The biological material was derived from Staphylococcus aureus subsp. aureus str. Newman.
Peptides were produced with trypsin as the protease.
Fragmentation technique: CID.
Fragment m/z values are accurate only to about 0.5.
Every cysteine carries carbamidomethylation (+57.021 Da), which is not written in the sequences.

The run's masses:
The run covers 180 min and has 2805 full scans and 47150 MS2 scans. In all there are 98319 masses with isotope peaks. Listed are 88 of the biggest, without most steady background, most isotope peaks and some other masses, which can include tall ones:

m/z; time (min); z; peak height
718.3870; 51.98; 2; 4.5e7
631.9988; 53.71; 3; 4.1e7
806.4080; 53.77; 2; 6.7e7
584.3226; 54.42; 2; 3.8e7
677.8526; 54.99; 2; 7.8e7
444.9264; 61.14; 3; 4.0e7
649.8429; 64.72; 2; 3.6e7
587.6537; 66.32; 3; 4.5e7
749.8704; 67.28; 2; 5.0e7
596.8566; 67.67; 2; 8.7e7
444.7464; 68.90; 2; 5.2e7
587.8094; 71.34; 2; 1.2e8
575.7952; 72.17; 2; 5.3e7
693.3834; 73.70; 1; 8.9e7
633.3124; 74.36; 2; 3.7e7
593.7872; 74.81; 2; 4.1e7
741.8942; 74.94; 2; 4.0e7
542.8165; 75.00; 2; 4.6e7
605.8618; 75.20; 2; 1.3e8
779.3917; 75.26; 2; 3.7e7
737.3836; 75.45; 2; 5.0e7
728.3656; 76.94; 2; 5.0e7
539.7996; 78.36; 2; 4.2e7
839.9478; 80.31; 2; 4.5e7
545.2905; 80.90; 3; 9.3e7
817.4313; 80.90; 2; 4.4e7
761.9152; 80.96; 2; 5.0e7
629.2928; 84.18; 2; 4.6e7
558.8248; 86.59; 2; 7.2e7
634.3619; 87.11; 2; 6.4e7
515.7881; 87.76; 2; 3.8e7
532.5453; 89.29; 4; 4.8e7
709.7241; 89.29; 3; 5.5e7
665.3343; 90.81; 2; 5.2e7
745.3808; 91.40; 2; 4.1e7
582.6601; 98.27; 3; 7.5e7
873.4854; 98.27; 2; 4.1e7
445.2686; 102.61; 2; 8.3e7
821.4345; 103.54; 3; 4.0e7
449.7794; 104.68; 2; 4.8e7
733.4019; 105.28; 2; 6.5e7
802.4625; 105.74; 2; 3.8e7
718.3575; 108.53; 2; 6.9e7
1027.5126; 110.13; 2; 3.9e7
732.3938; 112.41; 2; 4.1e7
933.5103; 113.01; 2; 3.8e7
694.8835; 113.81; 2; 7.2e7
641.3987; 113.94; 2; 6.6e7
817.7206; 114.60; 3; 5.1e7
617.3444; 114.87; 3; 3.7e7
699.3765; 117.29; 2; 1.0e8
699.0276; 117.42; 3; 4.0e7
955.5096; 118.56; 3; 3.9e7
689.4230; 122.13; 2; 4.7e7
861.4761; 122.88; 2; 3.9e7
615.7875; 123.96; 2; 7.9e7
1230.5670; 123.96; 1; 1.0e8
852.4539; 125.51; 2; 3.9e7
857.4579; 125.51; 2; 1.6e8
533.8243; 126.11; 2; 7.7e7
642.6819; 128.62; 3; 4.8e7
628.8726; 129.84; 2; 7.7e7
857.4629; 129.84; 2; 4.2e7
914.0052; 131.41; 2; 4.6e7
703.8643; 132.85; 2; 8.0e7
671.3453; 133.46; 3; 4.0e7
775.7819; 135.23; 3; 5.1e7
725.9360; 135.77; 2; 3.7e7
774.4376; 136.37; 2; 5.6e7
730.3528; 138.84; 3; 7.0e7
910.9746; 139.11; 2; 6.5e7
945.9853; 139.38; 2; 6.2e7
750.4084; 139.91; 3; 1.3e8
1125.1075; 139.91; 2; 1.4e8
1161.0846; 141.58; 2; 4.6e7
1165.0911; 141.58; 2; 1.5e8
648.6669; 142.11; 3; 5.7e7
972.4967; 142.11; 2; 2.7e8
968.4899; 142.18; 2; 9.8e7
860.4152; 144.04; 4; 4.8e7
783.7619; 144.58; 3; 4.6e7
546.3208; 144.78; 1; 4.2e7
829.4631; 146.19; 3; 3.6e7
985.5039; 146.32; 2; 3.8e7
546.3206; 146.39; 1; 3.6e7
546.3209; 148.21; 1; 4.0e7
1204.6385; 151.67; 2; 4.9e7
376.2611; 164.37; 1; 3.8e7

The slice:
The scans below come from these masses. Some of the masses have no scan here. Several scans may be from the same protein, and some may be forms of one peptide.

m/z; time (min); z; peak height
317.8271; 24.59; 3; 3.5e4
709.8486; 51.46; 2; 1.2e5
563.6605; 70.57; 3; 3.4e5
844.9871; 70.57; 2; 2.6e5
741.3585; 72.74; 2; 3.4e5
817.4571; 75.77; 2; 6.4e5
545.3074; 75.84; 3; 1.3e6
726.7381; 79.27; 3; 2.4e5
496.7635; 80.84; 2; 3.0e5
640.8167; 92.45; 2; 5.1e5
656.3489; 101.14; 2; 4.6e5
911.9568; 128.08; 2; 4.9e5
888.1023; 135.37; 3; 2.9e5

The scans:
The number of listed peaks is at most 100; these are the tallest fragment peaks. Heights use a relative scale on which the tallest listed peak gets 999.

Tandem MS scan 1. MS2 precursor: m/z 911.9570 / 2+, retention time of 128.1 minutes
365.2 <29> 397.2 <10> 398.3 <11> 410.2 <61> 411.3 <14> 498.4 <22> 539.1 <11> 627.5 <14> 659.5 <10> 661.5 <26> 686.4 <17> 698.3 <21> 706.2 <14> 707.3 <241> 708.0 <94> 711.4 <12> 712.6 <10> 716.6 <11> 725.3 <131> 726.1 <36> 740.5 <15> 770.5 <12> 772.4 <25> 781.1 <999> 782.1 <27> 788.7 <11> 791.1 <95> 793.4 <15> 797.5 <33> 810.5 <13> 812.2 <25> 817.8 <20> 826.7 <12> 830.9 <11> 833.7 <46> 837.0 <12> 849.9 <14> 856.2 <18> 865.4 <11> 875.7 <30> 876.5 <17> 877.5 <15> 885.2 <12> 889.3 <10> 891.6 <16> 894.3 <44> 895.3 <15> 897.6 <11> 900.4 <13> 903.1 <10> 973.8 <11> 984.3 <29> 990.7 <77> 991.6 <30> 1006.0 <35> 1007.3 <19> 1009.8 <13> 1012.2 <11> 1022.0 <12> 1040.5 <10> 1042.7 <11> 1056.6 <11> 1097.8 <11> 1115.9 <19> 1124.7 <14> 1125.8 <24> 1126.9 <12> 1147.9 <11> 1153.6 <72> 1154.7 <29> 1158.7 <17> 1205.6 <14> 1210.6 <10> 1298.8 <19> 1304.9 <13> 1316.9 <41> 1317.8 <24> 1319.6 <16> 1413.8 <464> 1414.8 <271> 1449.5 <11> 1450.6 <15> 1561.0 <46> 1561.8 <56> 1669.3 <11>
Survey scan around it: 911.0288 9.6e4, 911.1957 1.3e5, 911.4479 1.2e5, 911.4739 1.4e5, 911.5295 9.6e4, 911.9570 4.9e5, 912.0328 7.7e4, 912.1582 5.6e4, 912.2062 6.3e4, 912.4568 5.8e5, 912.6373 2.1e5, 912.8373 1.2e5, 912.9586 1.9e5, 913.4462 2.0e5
Proposed peptides:
* YVFPYYDTLYTLEK(+8), almost certain
Source protein: Uncharacterized protein (NWMN_0583, A0A0H3KB96)
Peak annotations: 498.4 is y4; 661.5 is y5 +Y; 875.7 is y7 +TL; 990.7 is y8 +D; 1153.6 is y9 +Y; 1316.9 is y10 +Y; 1413.8 is y11 +P; 707.3 is y11++; 1561.0 is y12 +F; 781.1 is y12++; 410.2 is b3 +YVF; 833.7 is b6 +PYY; 411.3 is b3 iso1; 991.6 is y8 iso1; 1154.7 is y9 iso1; 1317.8 is y10 iso1; 1414.8 is y11 iso1; 1561.8 is y12 iso1

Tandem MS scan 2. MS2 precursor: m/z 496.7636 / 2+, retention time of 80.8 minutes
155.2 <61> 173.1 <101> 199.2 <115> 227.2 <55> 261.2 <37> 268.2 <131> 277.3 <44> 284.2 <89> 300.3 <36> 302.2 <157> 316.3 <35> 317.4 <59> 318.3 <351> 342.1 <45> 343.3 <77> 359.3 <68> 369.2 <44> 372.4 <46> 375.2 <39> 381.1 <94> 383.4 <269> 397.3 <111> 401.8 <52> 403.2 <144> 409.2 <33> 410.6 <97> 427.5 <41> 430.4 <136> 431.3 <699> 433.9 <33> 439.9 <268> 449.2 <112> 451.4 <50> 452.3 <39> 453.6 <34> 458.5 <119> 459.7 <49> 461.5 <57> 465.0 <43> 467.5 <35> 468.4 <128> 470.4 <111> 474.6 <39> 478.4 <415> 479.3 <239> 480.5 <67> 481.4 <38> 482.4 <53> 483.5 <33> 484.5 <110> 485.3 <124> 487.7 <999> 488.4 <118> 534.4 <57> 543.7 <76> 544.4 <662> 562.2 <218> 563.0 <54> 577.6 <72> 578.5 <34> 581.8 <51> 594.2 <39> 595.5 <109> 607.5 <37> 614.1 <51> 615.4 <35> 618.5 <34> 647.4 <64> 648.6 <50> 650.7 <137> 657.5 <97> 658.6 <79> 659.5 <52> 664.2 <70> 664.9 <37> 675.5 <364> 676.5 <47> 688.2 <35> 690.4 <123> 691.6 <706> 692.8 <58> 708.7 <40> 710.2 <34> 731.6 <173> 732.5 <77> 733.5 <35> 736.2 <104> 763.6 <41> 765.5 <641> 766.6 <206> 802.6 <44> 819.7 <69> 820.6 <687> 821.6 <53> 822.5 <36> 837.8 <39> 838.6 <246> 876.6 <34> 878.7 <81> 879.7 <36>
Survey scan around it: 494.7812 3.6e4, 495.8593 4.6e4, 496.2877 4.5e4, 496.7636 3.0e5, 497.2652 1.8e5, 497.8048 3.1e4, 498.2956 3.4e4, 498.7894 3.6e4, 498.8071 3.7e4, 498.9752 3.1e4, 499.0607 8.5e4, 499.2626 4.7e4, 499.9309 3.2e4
Proposed peptides:
* GDEFILYK(+8), almost certain
Source protein: Uncharacterized protein (NWMN_1552, A0A0H3K8W7)
Peak annotations: 318.3 is y2 +YK(+8); 431.3 is y3 +L; 544.4 is y4 +I; 691.6 is y5 +F; 820.6 is y6 +E; 468.4 is y7++ +D; 173.1 is b2 +GD; 302.2 is b3 +E; 449.2 is b4 +F; 562.2 is b5 +I; 675.5 is b6 +L; 838.6 is b7 +Y; 300.3 is y2-H2O; 284.2 is b3-H2O; 657.5 is b6-H2O; 487.7 is prec-H2O++; 563.0 is b5 iso1; 676.5 is b6 iso1; 821.6 is y6 iso1

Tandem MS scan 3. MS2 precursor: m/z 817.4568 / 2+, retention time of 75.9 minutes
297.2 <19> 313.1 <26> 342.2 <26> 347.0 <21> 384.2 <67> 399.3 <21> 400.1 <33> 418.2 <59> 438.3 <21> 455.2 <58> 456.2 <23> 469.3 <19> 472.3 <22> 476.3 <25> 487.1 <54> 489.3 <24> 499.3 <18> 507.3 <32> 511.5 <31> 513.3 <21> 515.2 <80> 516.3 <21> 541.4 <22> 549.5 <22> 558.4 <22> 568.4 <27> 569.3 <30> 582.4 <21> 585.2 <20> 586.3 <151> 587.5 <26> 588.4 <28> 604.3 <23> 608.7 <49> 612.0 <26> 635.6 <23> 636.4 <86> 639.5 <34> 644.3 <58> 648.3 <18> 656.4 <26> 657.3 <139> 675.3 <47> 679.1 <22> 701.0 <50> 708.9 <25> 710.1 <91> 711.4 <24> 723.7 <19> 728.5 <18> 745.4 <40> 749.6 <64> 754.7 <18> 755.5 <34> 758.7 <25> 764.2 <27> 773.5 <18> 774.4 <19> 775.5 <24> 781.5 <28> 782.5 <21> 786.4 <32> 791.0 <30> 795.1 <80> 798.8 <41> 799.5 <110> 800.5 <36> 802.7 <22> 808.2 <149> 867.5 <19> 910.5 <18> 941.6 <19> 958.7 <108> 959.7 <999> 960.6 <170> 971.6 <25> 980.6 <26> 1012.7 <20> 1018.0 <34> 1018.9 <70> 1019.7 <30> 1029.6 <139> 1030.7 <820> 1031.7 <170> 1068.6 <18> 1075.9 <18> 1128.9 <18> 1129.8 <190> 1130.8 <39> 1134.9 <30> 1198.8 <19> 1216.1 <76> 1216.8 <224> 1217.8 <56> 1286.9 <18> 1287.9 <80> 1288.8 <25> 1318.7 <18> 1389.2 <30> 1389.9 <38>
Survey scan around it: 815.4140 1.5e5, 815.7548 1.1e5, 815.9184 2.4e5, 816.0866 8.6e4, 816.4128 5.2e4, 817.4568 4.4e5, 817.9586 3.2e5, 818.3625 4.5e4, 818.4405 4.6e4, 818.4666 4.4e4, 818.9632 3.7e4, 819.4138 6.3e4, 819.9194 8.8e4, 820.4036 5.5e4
Proposed peptides:
* SGAMASVAPIISEVK(+8)R(+10), almost certain
Source protein: Phosphoribosylformylglycinamidine synthase subunit PurQ (purQ, P65904)
Peak annotations: 549.5 is y4; 636.4 is y5 +S; 749.6 is y6 +I; 959.7 is y8 +PI; 1030.7 is y9 +A; 1129.8 is y10 +V; 1216.8 is y11 +S; 1287.9 is y12 +A; 710.1 is y13++ +M; 418.2 is b5; 604.3 is b7 +SV; 675.3 is b8 +A; 941.6 is y8-H2O; 1012.7 is y9-H2O; 400.1 is b5-H2O; 586.3 is b7-H2O; 657.3 is b8-H2O; 867.5 is b10-H2O; 980.6 is b11-H2O; 808.2 is prec-H2O++; 587.5 is b7-H2O iso1; 960.6 is y8 iso1; 1031.7 is y9 iso1; 1130.8 is y10 iso1; 1217.8 is y11 iso1; 1288.8 is y12 iso1

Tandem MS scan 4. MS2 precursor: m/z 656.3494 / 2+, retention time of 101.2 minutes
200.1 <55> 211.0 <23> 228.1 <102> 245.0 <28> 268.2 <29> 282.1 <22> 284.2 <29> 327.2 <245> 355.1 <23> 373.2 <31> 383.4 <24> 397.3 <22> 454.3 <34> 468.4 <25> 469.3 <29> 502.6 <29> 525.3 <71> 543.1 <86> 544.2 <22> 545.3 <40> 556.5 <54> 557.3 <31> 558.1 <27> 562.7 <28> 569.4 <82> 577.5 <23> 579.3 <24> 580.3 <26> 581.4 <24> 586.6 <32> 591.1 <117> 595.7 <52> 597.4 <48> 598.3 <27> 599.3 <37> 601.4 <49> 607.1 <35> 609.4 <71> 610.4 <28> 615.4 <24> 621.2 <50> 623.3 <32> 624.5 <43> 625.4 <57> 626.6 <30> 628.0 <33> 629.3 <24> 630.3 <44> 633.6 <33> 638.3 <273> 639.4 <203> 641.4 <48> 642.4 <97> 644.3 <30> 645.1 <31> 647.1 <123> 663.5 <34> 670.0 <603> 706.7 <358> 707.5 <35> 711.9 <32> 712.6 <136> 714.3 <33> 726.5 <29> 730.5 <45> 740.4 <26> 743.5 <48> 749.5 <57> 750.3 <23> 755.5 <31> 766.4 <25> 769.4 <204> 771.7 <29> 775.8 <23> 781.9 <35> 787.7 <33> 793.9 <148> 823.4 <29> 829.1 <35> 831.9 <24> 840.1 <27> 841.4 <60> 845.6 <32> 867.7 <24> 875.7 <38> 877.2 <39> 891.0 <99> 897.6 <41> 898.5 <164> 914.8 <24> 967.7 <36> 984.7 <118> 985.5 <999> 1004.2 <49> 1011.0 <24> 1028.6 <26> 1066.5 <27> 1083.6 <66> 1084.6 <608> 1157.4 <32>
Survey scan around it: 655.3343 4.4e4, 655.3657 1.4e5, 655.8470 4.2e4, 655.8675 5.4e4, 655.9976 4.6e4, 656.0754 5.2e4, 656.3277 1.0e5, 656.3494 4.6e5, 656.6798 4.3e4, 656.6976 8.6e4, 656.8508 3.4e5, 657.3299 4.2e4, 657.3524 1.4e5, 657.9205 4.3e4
Proposed peptides:
* NLVSEVTDAVEK(+8), almost certain
Source protein: Probable tautomerase SAV1363 (SAV1363, P67526)
Peak annotations: 284.2 is y2 +EK(+8); 383.4 is y3 +V; 454.3 is y4 +A; 569.4 is y5 +D; 670.0 is y6 +T; 769.4 is y7 +V; 898.5 is y8 +E; 985.5 is y9 +S; 1084.6 is y10 +V; 228.1 is b2 +NL; 327.2 is b3 +V; 642.4 is b6 +SEV; 743.5 is b7 +T; 1028.6 is b10 +DAV; 397.3 is b4-NH3; 525.3 is b5-H2O; 625.4 is b6-NH3; 841.4 is b8-NH3; 200.1 is a2; 543.1 is b5 or y10++; 647.1 is prec-H2O++

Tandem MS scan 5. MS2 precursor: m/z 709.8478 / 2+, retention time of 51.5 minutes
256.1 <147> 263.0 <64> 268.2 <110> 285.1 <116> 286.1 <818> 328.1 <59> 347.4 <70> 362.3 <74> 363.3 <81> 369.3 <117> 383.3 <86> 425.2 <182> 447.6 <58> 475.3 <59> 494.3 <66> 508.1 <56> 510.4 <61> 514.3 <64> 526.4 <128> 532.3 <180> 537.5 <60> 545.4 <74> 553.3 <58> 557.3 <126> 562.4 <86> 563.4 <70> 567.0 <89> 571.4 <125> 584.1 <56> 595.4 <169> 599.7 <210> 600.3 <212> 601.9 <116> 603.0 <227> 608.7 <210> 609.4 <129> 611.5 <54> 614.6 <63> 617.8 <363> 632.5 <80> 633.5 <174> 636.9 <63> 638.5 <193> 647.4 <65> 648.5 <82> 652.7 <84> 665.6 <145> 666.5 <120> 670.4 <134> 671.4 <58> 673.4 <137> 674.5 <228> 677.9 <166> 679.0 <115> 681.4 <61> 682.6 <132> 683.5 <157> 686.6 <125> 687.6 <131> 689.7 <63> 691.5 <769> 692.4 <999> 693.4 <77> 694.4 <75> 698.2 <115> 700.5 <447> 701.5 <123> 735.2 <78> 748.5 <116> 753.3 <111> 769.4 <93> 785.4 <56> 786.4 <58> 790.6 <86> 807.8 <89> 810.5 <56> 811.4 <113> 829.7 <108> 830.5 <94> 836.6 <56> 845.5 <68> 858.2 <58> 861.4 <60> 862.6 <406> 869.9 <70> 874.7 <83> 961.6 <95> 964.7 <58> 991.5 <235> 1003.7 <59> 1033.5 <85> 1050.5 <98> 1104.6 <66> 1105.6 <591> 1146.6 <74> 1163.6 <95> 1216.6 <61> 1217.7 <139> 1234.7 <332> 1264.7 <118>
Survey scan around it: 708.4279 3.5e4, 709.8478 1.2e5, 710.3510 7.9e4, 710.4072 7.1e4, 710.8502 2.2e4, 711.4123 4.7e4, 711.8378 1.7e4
Proposed peptides:
* AIENENDTYLTK(+8), almost certain
Source protein: Holliday junction branch migration complex subunit RuvA (ruvA, A6QHI4)
Peak annotations: 256.1 is y2 +TK(+8); 369.3 is y3 +L; 532.3 is y4 +Y; 633.5 is y5 +T; 748.5 is y6 +D; 862.6 is y7 +N; 991.5 is y8 +E; 1105.6 is y9 +N; 553.3 is y9++; 1234.7 is y10 +E; 617.8 is y10++; 674.5 is y11++ +I; 557.3 is b5; 786.4 is b7 +ND; 1050.5 is b9 +TY; 1163.6 is b10 +L; 1264.7 is b11 +T; 514.3 is y4-H2O; 845.5 is y7-NH3; 1216.6 is y10-H2O; 769.4 is b7-NH3; 1033.5 is b9-NH3; 1146.6 is b10-NH3; 286.1 is a3; 700.5 is prec-H2O++

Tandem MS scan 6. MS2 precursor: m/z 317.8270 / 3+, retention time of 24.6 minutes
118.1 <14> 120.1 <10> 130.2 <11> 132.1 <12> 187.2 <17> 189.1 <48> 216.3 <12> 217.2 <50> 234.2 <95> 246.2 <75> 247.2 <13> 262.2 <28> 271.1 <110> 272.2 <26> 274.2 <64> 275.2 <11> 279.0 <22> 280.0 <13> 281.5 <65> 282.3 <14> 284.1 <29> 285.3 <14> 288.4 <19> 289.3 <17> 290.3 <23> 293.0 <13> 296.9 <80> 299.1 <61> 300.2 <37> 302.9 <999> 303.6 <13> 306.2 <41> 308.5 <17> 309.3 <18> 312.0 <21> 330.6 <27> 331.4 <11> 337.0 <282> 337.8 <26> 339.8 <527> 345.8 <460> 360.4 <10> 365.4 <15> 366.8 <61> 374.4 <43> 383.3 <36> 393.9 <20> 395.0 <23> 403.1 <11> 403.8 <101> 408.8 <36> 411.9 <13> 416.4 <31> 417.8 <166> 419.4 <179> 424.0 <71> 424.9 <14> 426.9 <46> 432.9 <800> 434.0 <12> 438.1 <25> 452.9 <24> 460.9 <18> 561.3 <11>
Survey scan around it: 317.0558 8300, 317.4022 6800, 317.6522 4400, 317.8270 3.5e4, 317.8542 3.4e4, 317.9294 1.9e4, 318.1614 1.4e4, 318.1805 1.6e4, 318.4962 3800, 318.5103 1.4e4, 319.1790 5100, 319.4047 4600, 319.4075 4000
Proposed peptides:
* SWR(+10)EQHV, more likely than not
Source protein: Phosphoribosylformylglycinamidine synthase subunit PurQ (purQ, P65904), if the peptide is right
Peak annotations: 383.3 is y3 +QHV; 339.8 is y5++ +R(+10)E; 432.9 is y6++ +W; 274.2 is b2 +SW; 417.8 is b6++; 246.2 is a2

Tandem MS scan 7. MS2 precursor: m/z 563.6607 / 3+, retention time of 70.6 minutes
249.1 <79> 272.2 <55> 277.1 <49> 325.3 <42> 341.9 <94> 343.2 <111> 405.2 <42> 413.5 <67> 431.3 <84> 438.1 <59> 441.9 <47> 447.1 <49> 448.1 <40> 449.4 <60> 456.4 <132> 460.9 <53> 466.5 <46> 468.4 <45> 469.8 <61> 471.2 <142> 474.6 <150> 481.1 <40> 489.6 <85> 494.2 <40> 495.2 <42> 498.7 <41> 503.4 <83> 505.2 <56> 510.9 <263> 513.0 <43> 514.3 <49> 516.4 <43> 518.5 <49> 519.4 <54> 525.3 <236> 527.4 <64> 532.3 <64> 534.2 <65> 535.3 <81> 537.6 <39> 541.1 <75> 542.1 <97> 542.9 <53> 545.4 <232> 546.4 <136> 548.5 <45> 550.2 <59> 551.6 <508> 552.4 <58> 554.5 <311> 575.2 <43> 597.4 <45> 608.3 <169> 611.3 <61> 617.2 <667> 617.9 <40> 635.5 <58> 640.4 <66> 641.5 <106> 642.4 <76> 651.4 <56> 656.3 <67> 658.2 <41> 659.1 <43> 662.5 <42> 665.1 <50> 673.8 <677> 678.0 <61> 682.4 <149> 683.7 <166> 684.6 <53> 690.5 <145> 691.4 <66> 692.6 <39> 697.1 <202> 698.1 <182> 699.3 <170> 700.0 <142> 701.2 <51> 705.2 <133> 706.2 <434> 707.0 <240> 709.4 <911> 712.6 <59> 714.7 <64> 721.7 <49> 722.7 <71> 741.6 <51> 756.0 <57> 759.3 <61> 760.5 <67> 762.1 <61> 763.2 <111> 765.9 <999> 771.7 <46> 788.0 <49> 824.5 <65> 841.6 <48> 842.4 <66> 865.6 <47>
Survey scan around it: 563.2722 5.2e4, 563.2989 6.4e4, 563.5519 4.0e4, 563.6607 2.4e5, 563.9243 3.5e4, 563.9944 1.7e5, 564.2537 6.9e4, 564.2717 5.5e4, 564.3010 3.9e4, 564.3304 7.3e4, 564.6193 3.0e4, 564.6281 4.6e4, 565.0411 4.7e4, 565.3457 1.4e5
Proposed peptides:
* SALAILATSTPNEVK(+8)R(+10), almost certain
Source protein: Holliday junction branch migration complex subunit RuvA (ruvA, A6QHI4)
Peak annotations: 431.3 is y7++; 525.3 is y9++ +TS; 617.2 is y11++ +LA; 673.8 is y12++ +I; 709.4 is y13++ +A; 765.9 is y14++ +L; 272.2 is b3 +SAL; 343.2 is b4 +A; 456.4 is b5 +I; 640.4 is b7 +LA; 741.6 is b8 +T

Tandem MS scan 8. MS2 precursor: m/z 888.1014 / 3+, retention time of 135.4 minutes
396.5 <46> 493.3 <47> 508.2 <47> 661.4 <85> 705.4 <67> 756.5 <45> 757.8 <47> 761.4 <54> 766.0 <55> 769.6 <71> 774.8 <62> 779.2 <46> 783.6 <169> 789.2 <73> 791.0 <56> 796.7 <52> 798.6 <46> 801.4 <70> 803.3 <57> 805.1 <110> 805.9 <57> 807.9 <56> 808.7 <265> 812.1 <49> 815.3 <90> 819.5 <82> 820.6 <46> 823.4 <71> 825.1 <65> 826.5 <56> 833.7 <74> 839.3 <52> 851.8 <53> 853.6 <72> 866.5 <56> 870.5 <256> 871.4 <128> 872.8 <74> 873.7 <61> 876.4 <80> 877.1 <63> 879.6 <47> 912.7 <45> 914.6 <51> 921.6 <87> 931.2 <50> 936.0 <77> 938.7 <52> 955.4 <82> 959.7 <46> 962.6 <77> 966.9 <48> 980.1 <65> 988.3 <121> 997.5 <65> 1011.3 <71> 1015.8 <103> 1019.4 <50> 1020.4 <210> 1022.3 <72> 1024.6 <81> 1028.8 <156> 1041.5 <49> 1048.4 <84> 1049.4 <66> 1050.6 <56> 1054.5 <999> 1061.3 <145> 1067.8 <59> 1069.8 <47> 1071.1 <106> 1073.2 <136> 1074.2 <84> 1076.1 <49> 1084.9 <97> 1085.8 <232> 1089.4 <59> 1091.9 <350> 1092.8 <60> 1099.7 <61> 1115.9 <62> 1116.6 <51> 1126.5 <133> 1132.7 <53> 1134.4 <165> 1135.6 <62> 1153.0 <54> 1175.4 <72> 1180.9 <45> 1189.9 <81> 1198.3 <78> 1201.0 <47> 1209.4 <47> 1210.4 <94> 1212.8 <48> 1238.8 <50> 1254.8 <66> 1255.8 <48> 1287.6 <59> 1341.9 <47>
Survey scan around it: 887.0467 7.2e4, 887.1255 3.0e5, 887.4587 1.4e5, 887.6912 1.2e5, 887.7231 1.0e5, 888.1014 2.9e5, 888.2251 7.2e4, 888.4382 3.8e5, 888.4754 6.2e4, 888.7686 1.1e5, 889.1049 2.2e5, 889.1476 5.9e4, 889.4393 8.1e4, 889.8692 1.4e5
Proposed peptides:
* VYNTEFEMQQDLNELGQNLQLK(+8), more likely than not
Source protein: Uncharacterized protein (NWMN_1552, A0A0H3K8W7), if the peptide is right
Peak annotations: 808.7 is y7; 921.6 is y8 +L; 955.4 is y16++; 1028.8 is y17++ +F; 1020.4 is b17++ or y17-NH3++

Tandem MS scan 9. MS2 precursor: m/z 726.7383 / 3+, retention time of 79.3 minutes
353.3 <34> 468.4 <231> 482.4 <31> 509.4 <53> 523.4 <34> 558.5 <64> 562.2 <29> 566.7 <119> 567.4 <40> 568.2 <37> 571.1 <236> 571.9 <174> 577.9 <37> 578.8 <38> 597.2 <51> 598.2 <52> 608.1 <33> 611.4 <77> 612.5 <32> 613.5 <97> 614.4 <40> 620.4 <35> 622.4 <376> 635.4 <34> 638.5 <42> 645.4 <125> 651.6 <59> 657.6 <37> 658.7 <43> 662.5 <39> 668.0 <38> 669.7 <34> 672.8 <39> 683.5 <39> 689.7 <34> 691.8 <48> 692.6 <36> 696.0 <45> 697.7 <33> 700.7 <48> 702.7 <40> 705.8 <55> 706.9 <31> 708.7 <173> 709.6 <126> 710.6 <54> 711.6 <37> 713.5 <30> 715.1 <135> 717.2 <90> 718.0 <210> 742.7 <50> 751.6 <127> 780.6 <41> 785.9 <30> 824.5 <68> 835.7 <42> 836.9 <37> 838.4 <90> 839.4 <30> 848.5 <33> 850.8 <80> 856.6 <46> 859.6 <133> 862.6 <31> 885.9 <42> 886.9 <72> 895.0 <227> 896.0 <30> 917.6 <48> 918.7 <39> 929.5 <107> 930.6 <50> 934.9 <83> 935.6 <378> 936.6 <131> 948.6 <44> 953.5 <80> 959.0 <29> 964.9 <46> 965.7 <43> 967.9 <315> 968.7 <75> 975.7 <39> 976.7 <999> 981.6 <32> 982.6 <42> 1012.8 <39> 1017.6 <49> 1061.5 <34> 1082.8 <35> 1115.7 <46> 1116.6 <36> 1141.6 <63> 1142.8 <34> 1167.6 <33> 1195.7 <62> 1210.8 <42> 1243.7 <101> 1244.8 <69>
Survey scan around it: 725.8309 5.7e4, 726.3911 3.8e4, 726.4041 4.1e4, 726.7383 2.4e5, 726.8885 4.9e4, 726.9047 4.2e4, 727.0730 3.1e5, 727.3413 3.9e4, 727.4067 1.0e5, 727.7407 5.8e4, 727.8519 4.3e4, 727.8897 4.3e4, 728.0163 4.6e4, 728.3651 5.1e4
Proposed peptides:
* LIYASETSNK(+8)QPSIELLQK(+8), almost certain
Source protein: DNA replication protein DnaD (dnaD, A0A0H3K865)
Peak annotations: 509.4 is y4; 638.5 is y5 +E; 751.6 is y6 +I; 838.4 is y7 +S; 935.6 is y8 +P; 468.4 is y8++; 859.6 is y15++; 895.0 is y16++ +A; 976.7 is y17++ +Y; 1115.7 is b10; 1243.7 is b11 +Q; 622.4 is b11++; 850.8 is y15-H2O++; 613.5 is b11-H2O++; 839.4 is y7 iso1; 936.6 is y8 iso1; 1116.6 is b10 iso1; 1244.8 is b11 iso1

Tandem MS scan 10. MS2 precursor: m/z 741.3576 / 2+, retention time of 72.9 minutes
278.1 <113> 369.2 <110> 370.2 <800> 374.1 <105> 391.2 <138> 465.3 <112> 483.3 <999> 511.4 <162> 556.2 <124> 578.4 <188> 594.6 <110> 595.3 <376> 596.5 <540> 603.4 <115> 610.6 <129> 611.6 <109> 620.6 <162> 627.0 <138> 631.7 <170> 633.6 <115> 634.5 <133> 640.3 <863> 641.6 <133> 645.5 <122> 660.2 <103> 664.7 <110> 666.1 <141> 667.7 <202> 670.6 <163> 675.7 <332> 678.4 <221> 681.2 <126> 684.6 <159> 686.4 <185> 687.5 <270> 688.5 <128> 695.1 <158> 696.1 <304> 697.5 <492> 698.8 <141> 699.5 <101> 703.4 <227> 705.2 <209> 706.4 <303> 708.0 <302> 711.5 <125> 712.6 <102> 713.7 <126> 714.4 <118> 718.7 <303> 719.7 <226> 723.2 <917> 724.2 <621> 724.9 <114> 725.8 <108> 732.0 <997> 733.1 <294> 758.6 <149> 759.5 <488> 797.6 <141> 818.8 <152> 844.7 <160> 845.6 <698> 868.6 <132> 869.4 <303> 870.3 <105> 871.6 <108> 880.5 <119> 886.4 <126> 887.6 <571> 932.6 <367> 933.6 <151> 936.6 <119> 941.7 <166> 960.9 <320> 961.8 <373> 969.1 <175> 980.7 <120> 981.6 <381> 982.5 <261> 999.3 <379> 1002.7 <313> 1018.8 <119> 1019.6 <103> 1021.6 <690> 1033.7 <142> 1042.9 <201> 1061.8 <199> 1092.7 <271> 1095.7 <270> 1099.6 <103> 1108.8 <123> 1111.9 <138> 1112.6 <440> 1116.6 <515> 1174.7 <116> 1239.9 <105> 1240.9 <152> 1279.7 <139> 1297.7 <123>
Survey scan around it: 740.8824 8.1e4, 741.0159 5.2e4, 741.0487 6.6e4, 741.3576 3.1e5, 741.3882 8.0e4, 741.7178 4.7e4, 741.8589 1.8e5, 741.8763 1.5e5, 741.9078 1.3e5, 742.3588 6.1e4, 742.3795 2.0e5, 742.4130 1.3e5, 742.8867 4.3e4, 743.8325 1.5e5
Proposed peptides:
* MAYNDQYIIGQR(+10), almost certain
Source protein: Uncharacterized protein (NWMN_1552, A0A0H3K8W7)
Peak annotations: 370.2 is y3 +GQR(+10); 483.3 is y4 +I; 596.5 is y5 +I; 759.5 is y6 +Y; 887.6 is y7 +Q; 1002.7 is y8 +D; 1116.6 is y9 +N; 640.3 is y10++ +Y; 595.3 is b5; 723.2 is b6 +Q; 886.4 is b7 +Y; 999.3 is b8 +I; 1112.6 is b9 +I; 1297.7 is b11 +GQ; 465.3 is y4-H2O; 1099.6 is y9-NH3; 705.2 is b6-H2O; 869.4 is b7-NH3; 578.4 is y5-H2O or b5-NH3; 1279.7 is y10 or b11-H2O; 870.3 is b7-NH3 iso1

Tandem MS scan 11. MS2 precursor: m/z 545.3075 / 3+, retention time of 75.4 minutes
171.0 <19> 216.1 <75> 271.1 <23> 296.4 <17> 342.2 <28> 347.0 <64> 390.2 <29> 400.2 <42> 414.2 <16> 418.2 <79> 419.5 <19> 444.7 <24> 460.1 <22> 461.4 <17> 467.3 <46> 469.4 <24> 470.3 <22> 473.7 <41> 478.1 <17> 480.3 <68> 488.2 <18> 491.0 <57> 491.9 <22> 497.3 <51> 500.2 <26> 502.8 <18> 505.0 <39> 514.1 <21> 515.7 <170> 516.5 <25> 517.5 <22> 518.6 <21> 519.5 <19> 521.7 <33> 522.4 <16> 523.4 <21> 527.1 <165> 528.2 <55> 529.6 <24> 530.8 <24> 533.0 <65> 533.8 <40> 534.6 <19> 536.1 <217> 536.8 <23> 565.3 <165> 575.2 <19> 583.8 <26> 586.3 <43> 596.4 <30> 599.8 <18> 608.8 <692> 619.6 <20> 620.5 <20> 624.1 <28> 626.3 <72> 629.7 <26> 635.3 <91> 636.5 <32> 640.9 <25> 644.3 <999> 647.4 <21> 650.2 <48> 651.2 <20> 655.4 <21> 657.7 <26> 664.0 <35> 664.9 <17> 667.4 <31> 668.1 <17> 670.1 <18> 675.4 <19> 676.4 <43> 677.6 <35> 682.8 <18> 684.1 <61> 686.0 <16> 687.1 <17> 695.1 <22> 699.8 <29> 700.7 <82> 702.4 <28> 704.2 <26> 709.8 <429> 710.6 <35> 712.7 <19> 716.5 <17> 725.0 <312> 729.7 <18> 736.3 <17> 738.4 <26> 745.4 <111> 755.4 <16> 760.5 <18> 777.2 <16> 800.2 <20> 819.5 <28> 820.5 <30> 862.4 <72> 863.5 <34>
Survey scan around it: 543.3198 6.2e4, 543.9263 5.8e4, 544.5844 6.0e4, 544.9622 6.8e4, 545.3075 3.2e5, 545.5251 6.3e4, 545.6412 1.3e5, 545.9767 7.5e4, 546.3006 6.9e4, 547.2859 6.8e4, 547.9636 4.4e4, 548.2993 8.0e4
Proposed peptides:
* SGAMASVAPIISEVK(+8)R(+10), almost certain
Source protein: Phosphoribosylformylglycinamidine synthase subunit PurQ (purQ, P65904)
Peak annotations: 515.7 is y9++; 565.3 is y10++ +V; 608.8 is y11++ +S; 644.3 is y12++ +A; 709.8 is y13++ +M; 745.4 is y14++ +A; 216.1 is b3 +SGA; 347.0 is b4 +M; 418.2 is b5 +A; 725.0 is b15++; 635.3 is y12-H2O++; 700.7 is y13-H2O++

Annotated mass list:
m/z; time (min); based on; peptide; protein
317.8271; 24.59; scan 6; SWR(+10)EQHV (uncertain); purQ, if the peptide is right
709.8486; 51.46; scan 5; AIENENDTYLTK(+8); ruvA
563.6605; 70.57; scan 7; SALAILATSTPNEVK(+8)R(+10); ruvA
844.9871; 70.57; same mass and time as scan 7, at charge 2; SALAILATSTPNEVK(+8)R(+10); ruvA
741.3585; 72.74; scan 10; MAYNDQYIIGQR(+10); Uncharacterized protein (A0A0H3K8W7)
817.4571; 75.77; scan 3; SGAMASVAPIISEVK(+8)R(+10); purQ
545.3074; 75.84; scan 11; SGAMASVAPIISEVK(+8)R(+10); purQ
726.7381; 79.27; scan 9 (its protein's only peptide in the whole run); LIYASETSNK(+8)QPSIELLQK(+8); dnaD (rests on one peptide)
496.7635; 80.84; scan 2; GDEFILYK(+8); Uncharacterized protein (A0A0H3K8W7)
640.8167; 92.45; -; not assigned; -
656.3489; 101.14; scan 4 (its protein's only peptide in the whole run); NLVSEVTDAVEK(+8); SAV1363 (rests on one peptide)
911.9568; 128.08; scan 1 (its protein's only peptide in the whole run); YVFPYYDTLYTLEK(+8); Uncharacterized protein (A0A0H3KB96) (rests on one peptide)
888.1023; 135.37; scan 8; VYNTEFEMQQDLNELGQNLQLK(+8) (uncertain); Uncharacterized protein (A0A0H3K8W7), if the peptide is right

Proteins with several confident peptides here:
- Scans 2 and 10: 2 peptides of Uncharacterized protein (NWMN_1552, A0A0H3K8W7). These scans cover residues 103-122 of its 157 residues. Scan 8 may belong here too.
- Scans 5 and 7: 2 peptides of Holliday junction branch migration complex subunit RuvA (ruvA, A6QHI4). These scans cover residues 84-111 of its 200 residues.